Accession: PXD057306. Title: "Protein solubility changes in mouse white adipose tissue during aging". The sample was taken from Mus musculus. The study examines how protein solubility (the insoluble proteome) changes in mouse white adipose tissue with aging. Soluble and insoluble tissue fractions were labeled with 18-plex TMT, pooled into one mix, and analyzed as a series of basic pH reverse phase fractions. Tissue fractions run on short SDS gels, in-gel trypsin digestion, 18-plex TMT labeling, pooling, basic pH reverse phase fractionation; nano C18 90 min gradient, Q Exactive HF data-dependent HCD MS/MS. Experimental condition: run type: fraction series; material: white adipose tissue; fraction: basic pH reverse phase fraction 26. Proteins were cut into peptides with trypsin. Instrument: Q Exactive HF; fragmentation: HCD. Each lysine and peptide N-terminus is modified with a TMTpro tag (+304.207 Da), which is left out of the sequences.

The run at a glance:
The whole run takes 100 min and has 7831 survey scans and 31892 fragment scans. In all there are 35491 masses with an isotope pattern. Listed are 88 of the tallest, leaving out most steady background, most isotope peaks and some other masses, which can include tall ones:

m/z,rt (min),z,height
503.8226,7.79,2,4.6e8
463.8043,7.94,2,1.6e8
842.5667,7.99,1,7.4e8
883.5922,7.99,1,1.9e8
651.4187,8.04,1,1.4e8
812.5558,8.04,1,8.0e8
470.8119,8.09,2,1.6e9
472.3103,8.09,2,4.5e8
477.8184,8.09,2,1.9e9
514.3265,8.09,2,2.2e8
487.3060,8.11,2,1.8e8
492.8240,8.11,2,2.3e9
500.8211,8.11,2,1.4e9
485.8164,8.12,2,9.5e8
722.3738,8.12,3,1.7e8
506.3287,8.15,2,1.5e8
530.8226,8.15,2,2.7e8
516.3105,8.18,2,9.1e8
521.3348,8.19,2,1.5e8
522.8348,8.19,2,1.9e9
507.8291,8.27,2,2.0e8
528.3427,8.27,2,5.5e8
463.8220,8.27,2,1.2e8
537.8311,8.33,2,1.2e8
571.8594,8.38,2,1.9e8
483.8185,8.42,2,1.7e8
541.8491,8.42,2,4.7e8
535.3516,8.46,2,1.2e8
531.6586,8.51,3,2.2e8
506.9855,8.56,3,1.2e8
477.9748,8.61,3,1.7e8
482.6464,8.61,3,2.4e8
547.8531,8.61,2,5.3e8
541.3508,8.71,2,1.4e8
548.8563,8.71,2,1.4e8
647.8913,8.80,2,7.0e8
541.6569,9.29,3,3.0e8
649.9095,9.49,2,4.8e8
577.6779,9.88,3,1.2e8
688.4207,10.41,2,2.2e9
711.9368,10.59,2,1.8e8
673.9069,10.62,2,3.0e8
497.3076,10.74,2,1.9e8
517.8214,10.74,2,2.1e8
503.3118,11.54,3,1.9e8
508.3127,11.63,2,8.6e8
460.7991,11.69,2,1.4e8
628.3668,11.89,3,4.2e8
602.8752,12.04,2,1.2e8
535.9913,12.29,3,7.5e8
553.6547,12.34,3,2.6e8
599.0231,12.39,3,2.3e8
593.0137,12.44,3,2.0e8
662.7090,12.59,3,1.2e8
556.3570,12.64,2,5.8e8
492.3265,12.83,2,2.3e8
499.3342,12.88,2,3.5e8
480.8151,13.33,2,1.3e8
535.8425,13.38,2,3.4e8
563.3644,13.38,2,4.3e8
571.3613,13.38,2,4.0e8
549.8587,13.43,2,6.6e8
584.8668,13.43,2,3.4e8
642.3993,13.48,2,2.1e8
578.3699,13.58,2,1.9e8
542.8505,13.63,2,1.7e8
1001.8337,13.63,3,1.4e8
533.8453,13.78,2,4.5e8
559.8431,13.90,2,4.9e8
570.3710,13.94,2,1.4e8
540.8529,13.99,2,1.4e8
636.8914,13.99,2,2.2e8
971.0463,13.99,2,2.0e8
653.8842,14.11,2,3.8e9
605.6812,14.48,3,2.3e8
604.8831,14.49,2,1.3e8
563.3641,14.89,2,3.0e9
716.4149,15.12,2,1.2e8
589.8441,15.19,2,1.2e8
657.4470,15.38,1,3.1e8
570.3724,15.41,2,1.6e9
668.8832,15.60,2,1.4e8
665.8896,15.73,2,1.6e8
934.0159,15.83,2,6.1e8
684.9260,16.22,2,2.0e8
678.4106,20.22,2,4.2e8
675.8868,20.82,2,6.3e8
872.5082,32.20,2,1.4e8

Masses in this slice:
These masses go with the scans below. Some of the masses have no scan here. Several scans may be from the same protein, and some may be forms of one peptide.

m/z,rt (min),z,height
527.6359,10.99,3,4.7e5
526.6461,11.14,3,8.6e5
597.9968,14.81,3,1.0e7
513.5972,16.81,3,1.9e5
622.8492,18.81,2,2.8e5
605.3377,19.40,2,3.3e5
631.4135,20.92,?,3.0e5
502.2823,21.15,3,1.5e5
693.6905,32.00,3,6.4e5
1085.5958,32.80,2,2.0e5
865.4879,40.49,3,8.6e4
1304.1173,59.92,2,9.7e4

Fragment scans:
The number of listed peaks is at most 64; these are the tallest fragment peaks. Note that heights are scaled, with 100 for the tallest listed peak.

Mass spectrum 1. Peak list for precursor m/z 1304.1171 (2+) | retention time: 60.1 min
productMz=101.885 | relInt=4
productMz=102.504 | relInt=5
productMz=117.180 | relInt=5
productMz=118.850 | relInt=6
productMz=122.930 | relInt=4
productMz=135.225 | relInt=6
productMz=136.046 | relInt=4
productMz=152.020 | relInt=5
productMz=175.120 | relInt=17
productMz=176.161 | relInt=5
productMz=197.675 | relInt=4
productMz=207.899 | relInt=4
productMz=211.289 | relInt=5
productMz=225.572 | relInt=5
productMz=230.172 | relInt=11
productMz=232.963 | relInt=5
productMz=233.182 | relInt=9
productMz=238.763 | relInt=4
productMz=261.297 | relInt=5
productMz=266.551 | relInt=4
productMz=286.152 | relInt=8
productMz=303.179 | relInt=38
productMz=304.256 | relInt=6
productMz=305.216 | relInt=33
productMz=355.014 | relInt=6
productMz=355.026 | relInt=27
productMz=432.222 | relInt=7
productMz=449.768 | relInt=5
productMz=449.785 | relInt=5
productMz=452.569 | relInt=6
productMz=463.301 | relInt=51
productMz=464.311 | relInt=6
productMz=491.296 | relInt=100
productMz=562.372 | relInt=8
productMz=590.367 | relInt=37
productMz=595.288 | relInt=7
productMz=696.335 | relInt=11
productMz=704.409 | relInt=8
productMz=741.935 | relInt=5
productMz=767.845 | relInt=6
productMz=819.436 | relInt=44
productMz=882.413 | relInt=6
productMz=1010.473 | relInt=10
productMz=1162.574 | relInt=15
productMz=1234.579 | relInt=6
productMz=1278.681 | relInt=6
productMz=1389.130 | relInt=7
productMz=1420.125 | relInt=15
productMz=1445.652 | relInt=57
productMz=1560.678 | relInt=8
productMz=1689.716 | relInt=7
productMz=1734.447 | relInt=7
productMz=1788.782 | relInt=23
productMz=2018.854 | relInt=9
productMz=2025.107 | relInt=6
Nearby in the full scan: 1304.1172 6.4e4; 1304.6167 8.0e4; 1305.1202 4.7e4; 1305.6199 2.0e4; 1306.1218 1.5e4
First choice: WVNDVEDSYGQQWTYEQR
Certainty: confident
What each peak is: y1+ at 175.120, y2-NH3+ at 286.152, y2+ at 303.179, tag ion at 305.216, y3+ at 432.222, a1+ at 463.301, b1+ at 491.296, a2+ at 562.372, b2+ at 590.367, y4+ at 595.288, y5+ at 696.335, b3+ at 704.409, b4+ at 819.436, y6+ at 882.413, y7+ at 1010.473, b7+ at 1162.574, y11+ at 1445.652, y12+ at 1560.678, y13+ at 1689.716, y14+ at 1788.782

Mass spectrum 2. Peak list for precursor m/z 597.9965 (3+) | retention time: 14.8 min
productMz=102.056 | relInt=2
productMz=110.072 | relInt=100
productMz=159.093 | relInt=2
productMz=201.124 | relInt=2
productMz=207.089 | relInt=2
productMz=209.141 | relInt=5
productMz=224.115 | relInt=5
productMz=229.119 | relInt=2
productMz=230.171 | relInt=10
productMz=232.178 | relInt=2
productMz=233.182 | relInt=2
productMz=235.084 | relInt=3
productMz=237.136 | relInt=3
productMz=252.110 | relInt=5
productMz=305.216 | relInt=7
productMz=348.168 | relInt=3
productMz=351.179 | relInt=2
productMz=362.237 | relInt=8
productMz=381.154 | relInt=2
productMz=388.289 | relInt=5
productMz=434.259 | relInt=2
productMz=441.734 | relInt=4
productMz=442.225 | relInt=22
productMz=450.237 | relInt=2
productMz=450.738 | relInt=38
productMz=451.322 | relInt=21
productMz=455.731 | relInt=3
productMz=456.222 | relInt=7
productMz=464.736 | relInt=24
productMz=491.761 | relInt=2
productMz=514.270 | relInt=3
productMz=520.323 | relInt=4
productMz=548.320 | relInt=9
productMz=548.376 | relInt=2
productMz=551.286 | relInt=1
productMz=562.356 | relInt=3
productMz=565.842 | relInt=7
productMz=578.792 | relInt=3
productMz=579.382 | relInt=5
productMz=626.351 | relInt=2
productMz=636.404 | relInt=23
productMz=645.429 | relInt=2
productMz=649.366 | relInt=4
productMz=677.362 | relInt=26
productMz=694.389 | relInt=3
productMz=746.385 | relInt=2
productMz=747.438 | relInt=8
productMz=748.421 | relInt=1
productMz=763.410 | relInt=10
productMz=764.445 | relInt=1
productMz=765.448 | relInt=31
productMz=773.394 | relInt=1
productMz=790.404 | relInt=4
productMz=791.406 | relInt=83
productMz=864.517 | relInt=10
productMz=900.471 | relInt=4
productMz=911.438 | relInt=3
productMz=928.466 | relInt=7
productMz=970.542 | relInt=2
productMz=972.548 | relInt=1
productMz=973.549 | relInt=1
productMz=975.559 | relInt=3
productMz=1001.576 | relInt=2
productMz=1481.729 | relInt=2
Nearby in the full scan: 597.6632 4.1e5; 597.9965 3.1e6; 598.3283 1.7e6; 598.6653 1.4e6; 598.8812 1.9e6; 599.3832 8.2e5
First choice: GWENHVEGQK
Certainty: confident
What each peak is: E immonium at 102.056, H immonium at 110.072, W immonium at 159.093, internal-VE-CO at 201.124, internal-HV-CO at 209.141, internal-NH-CO at 224.115, internal-VE at 229.119, internal-HV at 237.136, internal-NH at 252.110, tag ion at 305.216, internal-NHV at 351.179, b1+ at 362.237, internal-ENH at 381.154, y1+ at 451.322, b5-H2O++ at 455.731, b5-NH3++ at 456.222, b5++ at 464.736, b6++ at 514.270, a2+ at 520.323, b2+ at 548.320, y2-NH3+ at 562.356, b7++ at 578.792, y2+ at 579.382, y3+ at 636.404, a3+ at 649.366, b3+ at 677.362, y4-H2O+ at 747.438, y4-NH3+ at 748.421, a4+ at 763.410, y4+ at 765.448, b4-H2O+ at 773.394, b4+ at 791.406, y5+ at 864.517, a5+ at 900.471, b5-NH3+ at 911.438, b5+ at 928.466, y6+ at 1001.576

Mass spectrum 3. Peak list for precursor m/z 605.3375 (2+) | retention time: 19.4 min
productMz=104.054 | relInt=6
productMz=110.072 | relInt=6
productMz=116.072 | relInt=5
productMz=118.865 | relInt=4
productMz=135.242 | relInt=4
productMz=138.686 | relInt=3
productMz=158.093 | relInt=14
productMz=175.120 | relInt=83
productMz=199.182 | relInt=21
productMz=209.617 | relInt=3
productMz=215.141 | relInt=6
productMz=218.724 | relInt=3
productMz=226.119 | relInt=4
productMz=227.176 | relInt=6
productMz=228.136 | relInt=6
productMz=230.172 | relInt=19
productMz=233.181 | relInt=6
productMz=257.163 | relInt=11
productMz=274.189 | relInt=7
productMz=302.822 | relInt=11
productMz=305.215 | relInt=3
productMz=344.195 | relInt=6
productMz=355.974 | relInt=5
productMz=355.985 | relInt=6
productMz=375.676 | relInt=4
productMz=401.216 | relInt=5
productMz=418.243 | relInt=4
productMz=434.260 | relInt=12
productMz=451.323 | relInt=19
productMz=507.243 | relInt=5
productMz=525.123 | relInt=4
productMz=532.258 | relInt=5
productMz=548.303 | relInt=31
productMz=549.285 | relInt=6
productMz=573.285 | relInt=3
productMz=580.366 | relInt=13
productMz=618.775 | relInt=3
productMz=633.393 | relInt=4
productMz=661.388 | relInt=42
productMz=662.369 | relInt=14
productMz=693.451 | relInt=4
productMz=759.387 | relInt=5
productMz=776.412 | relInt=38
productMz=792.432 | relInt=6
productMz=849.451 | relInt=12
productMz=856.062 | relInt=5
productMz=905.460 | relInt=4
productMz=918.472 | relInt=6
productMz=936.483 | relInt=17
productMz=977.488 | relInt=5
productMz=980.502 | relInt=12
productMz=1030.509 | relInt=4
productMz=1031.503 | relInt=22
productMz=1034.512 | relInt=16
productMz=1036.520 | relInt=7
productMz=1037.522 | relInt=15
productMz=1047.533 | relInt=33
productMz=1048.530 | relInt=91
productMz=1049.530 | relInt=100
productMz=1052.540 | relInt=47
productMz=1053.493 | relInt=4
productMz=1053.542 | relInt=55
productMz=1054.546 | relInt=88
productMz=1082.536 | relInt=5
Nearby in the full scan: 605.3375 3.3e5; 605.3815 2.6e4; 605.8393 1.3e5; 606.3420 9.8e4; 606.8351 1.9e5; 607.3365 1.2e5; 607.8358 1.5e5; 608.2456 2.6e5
First choice: ENLMGSVR
Certainty: confident
What each peak is: M immonium at 104.054, y1-NH3+ at 158.093, y1+ at 175.120, y2-NH3+ at 257.163, y2+ at 274.189, tag ion at 305.215, y3-NH3+ at 344.195, y4-NH3+ at 401.216, y4+ at 418.243, b1+ at 434.260, y5-NH3+ at 532.258, b2+ at 548.303, y5+ at 549.285, a3+ at 633.393, b3+ at 661.388, y6+ at 662.369, y7-NH3+ at 759.387, y7+ at 776.412, b4+ at 792.432, b5+ at 849.451, b6-H2O+ at 918.472, b6+ at 936.483

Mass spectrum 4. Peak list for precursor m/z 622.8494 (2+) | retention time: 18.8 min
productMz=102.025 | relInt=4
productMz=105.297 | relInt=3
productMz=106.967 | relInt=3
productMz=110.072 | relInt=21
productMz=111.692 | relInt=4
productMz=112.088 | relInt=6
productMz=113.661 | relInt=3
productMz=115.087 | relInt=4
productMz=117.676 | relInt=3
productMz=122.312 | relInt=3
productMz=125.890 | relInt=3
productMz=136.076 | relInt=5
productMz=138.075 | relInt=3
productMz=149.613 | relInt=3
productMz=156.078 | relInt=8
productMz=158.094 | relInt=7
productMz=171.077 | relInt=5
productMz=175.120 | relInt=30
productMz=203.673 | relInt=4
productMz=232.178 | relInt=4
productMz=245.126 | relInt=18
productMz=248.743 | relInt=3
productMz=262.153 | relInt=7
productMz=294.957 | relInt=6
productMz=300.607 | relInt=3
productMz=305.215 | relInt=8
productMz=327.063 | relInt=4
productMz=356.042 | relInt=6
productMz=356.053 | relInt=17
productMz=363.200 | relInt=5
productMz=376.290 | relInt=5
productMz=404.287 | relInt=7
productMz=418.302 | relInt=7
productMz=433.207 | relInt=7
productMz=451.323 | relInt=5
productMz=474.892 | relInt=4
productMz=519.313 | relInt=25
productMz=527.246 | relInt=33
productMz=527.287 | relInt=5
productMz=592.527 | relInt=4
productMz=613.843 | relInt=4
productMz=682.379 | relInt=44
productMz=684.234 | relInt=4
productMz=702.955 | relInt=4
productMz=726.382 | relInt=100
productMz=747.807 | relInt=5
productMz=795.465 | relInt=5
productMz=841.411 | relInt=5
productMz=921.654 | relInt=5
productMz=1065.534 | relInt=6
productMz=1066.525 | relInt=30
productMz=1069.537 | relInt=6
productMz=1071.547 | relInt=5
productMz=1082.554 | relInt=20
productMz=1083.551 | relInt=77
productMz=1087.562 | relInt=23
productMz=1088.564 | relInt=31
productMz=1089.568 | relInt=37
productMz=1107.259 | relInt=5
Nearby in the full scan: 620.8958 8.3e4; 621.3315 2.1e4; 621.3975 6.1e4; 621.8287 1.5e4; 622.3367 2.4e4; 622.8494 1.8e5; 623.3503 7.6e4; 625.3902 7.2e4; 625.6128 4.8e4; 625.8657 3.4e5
First choice: VDYISTSR
Certainty: confident
What each peak is: R-NH3 immonium at 112.088, Y immonium at 136.076, y1-NH3+ at 158.094, y1+ at 175.120, y2-NH3+ at 245.126, y2+ at 262.153, tag ion at 305.215, y3+ at 363.200, a1+ at 376.290, b1+ at 404.287, y4-NH3+ at 433.207, b2+ at 519.313, prec-H2O++ at 613.843, b3+ at 682.379, y6+ at 726.382, b4+ at 795.465, y7+ at 841.411

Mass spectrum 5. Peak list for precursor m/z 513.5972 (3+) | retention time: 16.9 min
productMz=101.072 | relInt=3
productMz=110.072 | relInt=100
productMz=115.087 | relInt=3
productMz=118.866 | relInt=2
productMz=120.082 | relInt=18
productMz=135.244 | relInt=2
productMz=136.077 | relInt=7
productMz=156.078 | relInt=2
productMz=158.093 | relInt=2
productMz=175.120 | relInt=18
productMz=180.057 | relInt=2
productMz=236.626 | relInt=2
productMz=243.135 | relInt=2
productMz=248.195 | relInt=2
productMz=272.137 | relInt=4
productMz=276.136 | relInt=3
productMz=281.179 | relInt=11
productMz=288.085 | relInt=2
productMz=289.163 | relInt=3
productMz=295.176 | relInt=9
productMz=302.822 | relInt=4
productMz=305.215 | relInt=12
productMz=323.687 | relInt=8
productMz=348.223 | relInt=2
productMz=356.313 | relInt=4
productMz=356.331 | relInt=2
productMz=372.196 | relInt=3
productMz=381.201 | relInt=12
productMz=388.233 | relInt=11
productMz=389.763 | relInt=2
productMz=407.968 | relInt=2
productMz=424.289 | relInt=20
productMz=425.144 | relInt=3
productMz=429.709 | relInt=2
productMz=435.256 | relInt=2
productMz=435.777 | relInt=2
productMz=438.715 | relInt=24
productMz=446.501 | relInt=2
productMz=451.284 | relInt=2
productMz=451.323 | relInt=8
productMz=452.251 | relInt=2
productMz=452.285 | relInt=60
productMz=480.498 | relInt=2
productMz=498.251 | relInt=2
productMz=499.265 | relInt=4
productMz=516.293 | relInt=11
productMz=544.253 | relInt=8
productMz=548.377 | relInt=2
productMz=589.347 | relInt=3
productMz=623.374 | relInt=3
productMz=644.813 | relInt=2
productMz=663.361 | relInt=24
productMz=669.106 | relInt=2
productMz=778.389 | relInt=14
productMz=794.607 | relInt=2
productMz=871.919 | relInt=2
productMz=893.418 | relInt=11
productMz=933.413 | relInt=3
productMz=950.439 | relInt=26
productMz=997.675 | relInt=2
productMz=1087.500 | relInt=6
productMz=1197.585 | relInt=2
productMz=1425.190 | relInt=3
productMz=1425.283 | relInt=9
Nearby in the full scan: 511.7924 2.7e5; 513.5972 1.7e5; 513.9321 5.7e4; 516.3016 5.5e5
First choice: FHGDDFQVNR
Certainty: confident
What each peak is: Q immonium at 101.072, H immonium at 110.072, F immonium at 120.082, y1-NH3+ at 158.093, y1+ at 175.120, y2-NH3+ at 272.137, internal-FQ at 276.136, internal-GDD at 288.085, y2+ at 289.163, b2++ at 295.176, tag ion at 305.215, b3++ at 323.687, b4-H2O++ at 372.196, b4++ at 381.201, y3+ at 388.233, a1+ at 424.289, internal-HGDD at 425.144, b5-H2O++ at 429.709, b5++ at 438.715, b1+ at 452.285, y4-NH3+ at 499.265, y4+ at 516.293, y9++ at 544.253, b2+ at 589.347, y5+ at 663.361, y6+ at 778.389, y7+ at 893.418, y8-NH3+ at 933.413, y8+ at 950.439, y9+ at 1087.500

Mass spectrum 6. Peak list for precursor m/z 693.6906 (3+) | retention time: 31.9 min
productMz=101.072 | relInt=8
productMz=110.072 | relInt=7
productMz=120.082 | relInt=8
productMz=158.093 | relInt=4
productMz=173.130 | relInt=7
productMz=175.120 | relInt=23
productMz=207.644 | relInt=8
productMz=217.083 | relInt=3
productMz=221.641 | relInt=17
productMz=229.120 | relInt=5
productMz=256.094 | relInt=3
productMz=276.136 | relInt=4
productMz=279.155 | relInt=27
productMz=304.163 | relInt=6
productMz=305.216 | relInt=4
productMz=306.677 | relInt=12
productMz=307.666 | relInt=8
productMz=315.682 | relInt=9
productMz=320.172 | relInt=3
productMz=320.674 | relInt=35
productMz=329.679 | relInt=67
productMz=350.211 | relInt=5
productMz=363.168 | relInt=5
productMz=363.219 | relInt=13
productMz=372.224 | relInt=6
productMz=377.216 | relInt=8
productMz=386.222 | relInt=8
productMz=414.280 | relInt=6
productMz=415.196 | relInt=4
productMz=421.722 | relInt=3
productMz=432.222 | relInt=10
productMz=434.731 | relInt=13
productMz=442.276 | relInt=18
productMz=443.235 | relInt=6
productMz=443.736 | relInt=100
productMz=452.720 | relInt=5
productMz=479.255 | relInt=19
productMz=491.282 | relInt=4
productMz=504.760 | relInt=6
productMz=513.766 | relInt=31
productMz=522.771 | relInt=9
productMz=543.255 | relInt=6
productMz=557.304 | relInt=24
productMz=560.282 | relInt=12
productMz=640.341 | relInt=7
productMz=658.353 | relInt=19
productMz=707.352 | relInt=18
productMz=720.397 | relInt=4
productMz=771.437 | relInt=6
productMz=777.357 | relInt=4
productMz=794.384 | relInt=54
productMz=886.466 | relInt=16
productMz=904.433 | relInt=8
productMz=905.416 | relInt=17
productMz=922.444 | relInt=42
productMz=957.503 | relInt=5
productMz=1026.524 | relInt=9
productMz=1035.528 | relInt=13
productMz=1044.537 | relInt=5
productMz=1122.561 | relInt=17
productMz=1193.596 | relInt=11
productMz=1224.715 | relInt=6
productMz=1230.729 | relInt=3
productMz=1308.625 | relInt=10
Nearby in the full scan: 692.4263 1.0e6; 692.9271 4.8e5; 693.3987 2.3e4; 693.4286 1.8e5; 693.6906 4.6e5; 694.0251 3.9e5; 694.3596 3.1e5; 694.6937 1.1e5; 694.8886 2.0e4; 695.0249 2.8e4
First choice: HDTLDASLQSFQQER
Certainty: confident
What each peak is: Q immonium at 101.072, H immonium at 110.072, F immonium at 120.082, y1-NH3+ at 158.093, y1+ at 175.120, internal-DT at 217.083, b1++ at 221.641, internal-LD at 229.120, internal-FQ at 276.136, b2++ at 279.155, y2+ at 304.163, tag ion at 305.216, b3-H2O++ at 320.674, b3++ at 329.679, internal-QSF at 363.168, b4-H2O++ at 377.216, b4++ at 386.222, a1+ at 414.280, y3-NH3+ at 415.196, y3+ at 432.222, b5-H2O++ at 434.731, b1+ at 442.276, b5++ at 443.736, y7-H2O++ at 452.720, b6++ at 479.255, b7-H2O++ at 513.766, b7++ at 522.771, y4-NH3+ at 543.255, b2+ at 557.304, y4+ at 560.282, b3-H2O+ at 640.341, b3+ at 658.353, y5+ at 707.352, b4+ at 771.437, y6-NH3+ at 777.357, y6+ at 794.384, b5+ at 886.466, y7-H2O+ at 904.433, y7-NH3+ at 905.416, y7+ at 922.444, b6+ at 957.503, b7-H2O+ at 1026.524, y8+ at 1035.528, b7+ at 1044.537, y9+ at 1122.561, y10+ at 1193.596, y11+ at 1308.625

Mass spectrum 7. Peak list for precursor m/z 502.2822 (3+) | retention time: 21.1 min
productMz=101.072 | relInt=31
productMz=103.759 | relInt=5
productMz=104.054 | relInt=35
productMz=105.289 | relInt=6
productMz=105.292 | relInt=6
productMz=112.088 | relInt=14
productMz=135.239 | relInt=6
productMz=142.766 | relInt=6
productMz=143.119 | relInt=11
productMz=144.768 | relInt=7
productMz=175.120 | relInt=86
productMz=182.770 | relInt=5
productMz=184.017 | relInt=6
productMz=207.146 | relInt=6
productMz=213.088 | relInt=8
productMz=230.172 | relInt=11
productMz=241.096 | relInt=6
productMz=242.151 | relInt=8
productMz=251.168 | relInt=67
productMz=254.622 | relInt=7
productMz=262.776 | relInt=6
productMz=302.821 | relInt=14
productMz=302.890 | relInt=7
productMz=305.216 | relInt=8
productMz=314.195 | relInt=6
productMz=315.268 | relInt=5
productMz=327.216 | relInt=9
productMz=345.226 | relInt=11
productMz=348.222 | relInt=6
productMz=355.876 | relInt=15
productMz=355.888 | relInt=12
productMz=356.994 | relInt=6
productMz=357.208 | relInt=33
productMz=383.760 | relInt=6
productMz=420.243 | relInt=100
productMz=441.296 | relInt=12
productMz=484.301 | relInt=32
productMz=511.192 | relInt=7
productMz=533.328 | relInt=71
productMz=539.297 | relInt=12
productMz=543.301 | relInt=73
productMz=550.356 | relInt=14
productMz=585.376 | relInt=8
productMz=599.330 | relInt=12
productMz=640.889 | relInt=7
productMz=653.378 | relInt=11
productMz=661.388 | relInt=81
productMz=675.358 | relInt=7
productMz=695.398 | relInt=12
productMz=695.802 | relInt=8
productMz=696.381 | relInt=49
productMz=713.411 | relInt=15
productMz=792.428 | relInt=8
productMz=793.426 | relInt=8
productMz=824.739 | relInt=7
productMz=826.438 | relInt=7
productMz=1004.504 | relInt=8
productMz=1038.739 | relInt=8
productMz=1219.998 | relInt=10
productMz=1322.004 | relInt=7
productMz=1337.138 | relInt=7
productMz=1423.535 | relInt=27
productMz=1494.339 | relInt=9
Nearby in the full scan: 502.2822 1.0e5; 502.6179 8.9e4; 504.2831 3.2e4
First choice: DIQMPDGIRR
Certainty: confident
What each peak is: Q immonium at 101.072, M immonium at 104.054, R-NH3 immonium at 112.088, y1+ at 175.120, internal-PD at 213.088, internal-IQ at 242.151, y4++ at 251.168, tag ion at 305.216, y2-NH3+ at 314.195, internal-GIR at 327.216, y6++ at 357.208, b1+ at 420.243, y4-NH3+ at 484.301, b2+ at 533.328, internal-PDGIR at 539.297, y9++ at 543.301, y5-NH3+ at 599.330, b3+ at 661.388, y6-H2O+ at 695.398, y6-NH3+ at 696.381, y6+ at 713.411, b4+ at 792.428, b4+ isotope at 793.426, y7-H2O+ at 826.438, b6+ at 1004.504

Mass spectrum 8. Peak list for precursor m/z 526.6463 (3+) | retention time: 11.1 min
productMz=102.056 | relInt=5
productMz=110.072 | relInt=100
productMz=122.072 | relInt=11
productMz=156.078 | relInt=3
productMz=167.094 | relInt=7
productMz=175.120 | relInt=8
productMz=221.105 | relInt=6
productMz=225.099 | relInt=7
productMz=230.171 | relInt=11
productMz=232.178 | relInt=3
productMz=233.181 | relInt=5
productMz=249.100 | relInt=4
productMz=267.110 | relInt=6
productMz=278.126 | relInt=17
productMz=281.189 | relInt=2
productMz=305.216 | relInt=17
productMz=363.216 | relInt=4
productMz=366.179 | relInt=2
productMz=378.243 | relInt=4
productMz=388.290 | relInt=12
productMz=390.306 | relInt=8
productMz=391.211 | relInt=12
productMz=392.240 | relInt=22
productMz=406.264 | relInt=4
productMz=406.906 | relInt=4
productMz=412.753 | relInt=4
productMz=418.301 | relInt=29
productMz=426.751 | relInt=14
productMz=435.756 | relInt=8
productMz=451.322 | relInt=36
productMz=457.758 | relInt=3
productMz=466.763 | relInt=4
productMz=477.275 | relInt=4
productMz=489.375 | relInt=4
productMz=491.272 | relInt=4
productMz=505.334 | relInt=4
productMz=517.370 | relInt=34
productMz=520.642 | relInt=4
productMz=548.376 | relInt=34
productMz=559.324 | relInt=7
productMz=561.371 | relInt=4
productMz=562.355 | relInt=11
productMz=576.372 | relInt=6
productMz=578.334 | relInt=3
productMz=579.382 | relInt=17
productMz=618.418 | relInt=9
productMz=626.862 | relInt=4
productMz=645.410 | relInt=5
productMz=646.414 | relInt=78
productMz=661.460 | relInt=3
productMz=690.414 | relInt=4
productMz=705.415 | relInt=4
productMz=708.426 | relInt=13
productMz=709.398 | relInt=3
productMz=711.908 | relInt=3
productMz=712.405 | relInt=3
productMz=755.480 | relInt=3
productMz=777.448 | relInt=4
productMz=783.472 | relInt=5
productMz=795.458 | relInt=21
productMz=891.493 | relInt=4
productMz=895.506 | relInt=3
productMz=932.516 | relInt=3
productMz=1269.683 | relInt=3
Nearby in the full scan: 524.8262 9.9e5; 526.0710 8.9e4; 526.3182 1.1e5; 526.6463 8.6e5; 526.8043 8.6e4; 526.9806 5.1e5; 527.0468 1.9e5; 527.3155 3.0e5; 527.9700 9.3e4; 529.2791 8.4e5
First choice: LVEHSEQK
Certainty: confident
What each peak is: E immonium at 102.056, H immonium at 110.072, internal-HS at 225.099, internal-EH-H2O at 249.100, internal-EH at 267.110, tag ion at 305.216, internal-VEH at 366.179, a1+ at 390.306, b4++ at 392.240, b1+ at 418.301, b5-H2O++ at 426.751, b5++ at 435.756, y1+ at 451.322, y5-H2O++ at 457.758, y5++ at 466.763, a2+ at 489.375, b6-H2O++ at 491.272, b2+ at 517.370, prec-H2O+++ at 520.642, y2-H2O+ at 561.371, y2-NH3+ at 562.355, y2+ at 579.382, a3+ at 618.418, b3+ at 646.414, y3-H2O+ at 690.414, y3+ at 708.426, a4+ at 755.480, y4-H2O+ at 777.448, b4+ at 783.472, y4+ at 795.458, y5+ at 932.516

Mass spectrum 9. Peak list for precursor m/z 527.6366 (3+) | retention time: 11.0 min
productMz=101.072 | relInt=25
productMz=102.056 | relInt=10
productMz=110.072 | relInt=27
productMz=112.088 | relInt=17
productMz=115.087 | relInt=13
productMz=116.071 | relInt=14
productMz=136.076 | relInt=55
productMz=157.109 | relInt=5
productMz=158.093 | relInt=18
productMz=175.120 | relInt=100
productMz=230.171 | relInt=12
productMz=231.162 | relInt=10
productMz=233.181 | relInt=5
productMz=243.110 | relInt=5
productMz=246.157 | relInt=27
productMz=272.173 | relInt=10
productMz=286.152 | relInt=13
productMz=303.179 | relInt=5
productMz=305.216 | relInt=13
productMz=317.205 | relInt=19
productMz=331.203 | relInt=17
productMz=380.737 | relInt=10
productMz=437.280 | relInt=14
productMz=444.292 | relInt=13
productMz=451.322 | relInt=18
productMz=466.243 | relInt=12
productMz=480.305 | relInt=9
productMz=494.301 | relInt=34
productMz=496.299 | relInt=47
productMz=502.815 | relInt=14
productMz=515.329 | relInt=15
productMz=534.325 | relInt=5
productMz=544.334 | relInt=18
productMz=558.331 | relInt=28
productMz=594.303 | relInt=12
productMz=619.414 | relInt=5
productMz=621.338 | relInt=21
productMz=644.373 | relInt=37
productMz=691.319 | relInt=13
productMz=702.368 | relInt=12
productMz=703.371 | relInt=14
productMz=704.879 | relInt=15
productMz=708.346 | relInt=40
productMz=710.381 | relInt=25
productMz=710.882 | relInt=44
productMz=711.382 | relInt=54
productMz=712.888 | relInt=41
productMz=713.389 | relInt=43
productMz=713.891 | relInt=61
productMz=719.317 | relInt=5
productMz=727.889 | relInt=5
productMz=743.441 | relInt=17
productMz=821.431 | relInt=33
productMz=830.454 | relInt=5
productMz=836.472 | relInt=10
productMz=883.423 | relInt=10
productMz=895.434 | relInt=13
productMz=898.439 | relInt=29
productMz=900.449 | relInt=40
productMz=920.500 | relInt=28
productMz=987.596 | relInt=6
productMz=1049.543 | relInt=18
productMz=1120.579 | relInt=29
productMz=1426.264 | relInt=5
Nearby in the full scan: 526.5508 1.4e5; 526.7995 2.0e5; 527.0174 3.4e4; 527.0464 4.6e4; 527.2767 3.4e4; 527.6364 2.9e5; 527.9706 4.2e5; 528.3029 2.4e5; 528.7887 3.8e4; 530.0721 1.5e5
First choice: RAEVLNQYQR
Certainty: confident
What each peak is: Q immonium at 101.072, E immonium at 102.056, R-NH3 immonium at 112.088, Y immonium at 136.076, y1-H2O+ at 157.109, y1-NH3+ at 158.093, y1+ at 175.120, b1++ at 231.162, internal-NQ at 243.110, y2-NH3+ at 286.152, y2+ at 303.179, tag ion at 305.216, b3++ at 331.203, b4++ at 380.737, b5++ at 437.280, y3+ at 466.243, b6++ at 494.301, b2-NH3+ at 515.329, b7++ at 558.331, y4+ at 594.303, b3-NH3+ at 644.373, y5-NH3+ at 691.319, y5+ at 708.346, b4-NH3+ at 743.441, y6+ at 821.431, y7+ at 920.500, b6+ at 987.596, y8+ at 1049.543, y9+ at 1120.579

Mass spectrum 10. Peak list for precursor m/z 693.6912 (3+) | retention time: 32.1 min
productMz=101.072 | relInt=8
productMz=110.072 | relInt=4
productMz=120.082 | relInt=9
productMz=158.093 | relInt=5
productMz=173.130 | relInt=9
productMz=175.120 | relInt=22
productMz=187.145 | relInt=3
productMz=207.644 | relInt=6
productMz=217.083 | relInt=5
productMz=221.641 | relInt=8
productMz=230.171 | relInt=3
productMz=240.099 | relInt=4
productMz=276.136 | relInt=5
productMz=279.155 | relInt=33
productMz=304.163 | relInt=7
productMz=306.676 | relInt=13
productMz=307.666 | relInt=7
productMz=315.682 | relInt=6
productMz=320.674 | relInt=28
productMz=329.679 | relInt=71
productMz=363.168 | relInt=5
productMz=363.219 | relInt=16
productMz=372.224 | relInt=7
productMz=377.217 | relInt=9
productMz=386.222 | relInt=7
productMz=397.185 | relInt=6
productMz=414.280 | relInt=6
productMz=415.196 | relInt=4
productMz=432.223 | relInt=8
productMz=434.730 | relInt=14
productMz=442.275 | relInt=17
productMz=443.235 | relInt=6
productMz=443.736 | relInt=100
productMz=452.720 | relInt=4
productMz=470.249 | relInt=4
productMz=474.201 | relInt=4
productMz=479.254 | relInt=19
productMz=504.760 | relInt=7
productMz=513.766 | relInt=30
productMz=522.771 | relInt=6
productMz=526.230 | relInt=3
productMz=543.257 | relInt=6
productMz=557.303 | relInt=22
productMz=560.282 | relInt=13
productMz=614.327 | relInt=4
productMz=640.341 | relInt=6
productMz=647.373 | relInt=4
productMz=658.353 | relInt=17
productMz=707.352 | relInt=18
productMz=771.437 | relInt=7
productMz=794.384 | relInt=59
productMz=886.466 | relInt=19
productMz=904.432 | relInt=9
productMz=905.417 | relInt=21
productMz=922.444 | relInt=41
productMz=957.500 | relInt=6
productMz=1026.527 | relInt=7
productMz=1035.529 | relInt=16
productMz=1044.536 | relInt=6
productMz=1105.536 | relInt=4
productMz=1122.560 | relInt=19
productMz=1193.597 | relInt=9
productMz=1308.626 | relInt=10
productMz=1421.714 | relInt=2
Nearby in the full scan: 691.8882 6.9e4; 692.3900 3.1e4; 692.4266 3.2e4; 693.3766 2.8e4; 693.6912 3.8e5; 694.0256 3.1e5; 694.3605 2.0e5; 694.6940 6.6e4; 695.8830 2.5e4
The same precursor as scan 6 and at about the same time. The peaks in common include scan 6's y4+, y5+, y6+, y7+, y8+, y9+, y10+ and y11+.
First choice: HDTLDASLQSFQQER
Certainty: confident
What each peak is: Q immonium at 101.072, H immonium at 110.072, F immonium at 120.082, y1-NH3+ at 158.093, y1+ at 175.120, internal-DT at 217.083, b1++ at 221.641, internal-FQ at 276.136, b2++ at 279.155, y2+ at 304.163, b3-H2O++ at 320.674, b3++ at 329.679, internal-QSF at 363.168, b4-H2O++ at 377.217, b4++ at 386.222, a1+ at 414.280, y3-NH3+ at 415.196, y3+ at 432.223, b5-H2O++ at 434.730, b1+ at 442.275, b5++ at 443.736, y7-H2O++ at 452.720, b6-H2O++ at 470.249, b6++ at 479.254, b7-H2O++ at 513.766, b7++ at 522.771, y4-NH3+ at 543.257, b2+ at 557.303, y4+ at 560.282, b3-H2O+ at 640.341, b3+ at 658.353, y5+ at 707.352, b4+ at 771.437, y6+ at 794.384, b5+ at 886.466, y7-H2O+ at 904.432, y7-NH3+ at 905.417, y7+ at 922.444, b6+ at 957.500, b7-H2O+ at 1026.527, y8+ at 1035.529, b7+ at 1044.536, y9-NH3+ at 1105.536, y9+ at 1122.560, y10+ at 1193.597, y11+ at 1308.626, y12+ at 1421.714

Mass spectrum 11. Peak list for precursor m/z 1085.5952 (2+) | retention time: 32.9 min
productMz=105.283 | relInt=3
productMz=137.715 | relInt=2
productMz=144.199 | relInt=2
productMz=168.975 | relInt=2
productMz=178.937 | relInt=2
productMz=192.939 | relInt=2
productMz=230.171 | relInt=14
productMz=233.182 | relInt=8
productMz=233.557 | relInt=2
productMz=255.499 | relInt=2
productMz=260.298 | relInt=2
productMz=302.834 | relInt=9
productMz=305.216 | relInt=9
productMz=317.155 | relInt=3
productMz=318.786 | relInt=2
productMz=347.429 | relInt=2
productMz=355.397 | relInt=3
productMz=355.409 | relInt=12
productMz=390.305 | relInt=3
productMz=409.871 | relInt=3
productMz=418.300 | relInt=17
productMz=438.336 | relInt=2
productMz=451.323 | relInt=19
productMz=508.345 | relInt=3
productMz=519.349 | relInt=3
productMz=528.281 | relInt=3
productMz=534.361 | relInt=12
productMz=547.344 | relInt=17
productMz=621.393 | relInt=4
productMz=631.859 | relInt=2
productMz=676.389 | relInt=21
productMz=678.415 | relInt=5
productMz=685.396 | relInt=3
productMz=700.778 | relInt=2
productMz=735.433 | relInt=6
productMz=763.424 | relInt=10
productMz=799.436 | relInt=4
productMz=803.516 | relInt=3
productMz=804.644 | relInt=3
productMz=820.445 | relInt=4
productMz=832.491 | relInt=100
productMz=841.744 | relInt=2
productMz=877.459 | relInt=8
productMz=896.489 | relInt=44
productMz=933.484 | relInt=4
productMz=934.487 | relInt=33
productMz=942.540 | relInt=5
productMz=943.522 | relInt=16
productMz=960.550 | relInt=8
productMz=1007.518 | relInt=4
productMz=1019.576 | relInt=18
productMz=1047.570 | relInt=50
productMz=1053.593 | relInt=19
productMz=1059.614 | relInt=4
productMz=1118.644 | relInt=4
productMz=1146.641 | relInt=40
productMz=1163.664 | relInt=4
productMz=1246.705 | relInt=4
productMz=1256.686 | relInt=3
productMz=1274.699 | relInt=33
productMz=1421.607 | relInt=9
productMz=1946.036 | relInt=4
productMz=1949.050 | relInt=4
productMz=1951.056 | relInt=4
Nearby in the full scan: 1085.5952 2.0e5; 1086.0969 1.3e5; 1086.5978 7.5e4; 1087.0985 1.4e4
First choice: LEESGGGLVQPGGSM[Oxidation]K
Certainty: fairly confident
Other candidates: IEESGGGLVQPGGSM[Oxidation]K (doubtful)
What each peak is for the first candidate: tag ion at 305.216, a1+ at 390.305, b1+ at 418.300, y1+ at 451.323, a2+ at 519.349, y2-CH4SO+ at 534.361, b2+ at 547.344, y3-CH4SO+ at 621.393, b3+ at 676.389, y4-CH4SO+ at 678.415, y3+ at 685.396, y5-CH4SO+ at 735.433, b4+ at 763.424, y5+ at 799.436, b5+ at 820.445, y6-CH4SO+ at 832.491, b6+ at 877.459, y6+ at 896.489, b7+ at 934.487, y7-CH4SO+ at 960.550, y7-NH3+ at 1007.518, a8+ at 1019.576, b8+ at 1047.570, prec-CH4SO++ at 1053.593, y8-CH4SO+ at 1059.614, a9+ at 1118.644, b9+ at 1146.641, a10+ at 1246.705, b10-H2O+ at 1256.686, b10+ at 1274.699

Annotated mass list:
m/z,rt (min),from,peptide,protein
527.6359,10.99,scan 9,RAEVLNQYQR,Spta1
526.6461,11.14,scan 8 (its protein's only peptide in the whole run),LVEHSEQK,Dysf (rests on one peptide)
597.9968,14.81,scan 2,GWENHVEGQK,Dync1h1
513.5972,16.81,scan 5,FHGDDFQVNR,Svep1
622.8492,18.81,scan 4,VDYISTSR,Svep1
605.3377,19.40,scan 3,ENLMGSVR,Gosr1
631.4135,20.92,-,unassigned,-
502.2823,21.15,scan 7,DIQMPDGIRR,Dync1h1
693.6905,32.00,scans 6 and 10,HDTLDASLQSFQQER,Spta1
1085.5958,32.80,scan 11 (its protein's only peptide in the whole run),LEESGGGLVQPGGSM[Oxidation]K,Igh (rests on one peptide)
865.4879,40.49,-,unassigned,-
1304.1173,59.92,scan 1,WVNDVEDSYGQQWTYEQR,Atp1a1

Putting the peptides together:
- Scans 2 and 7: 2 peptides of Cytoplasmic dynein 1 heavy chain 1 (Dync1h1, Q9JHU4). These scans cover residues 670-679 and 4291-4300 of its 4644 residues.
- Scans 4 and 5: 2 peptides of Sushi, von Willebrand factor type A, EGF and pentraxin domain-containing protein 1 (Svep1, A2AVA0). These scans cover residues 138-145 and 3188-3197 of its 3567 residues.
- Scans 6, 9 and 10: 2 peptides of Spectrin alpha chain, erythrocytic 1 (Spta1, P08032). These scans cover residues 27-36 and 1966-1980 of its 2415 residues.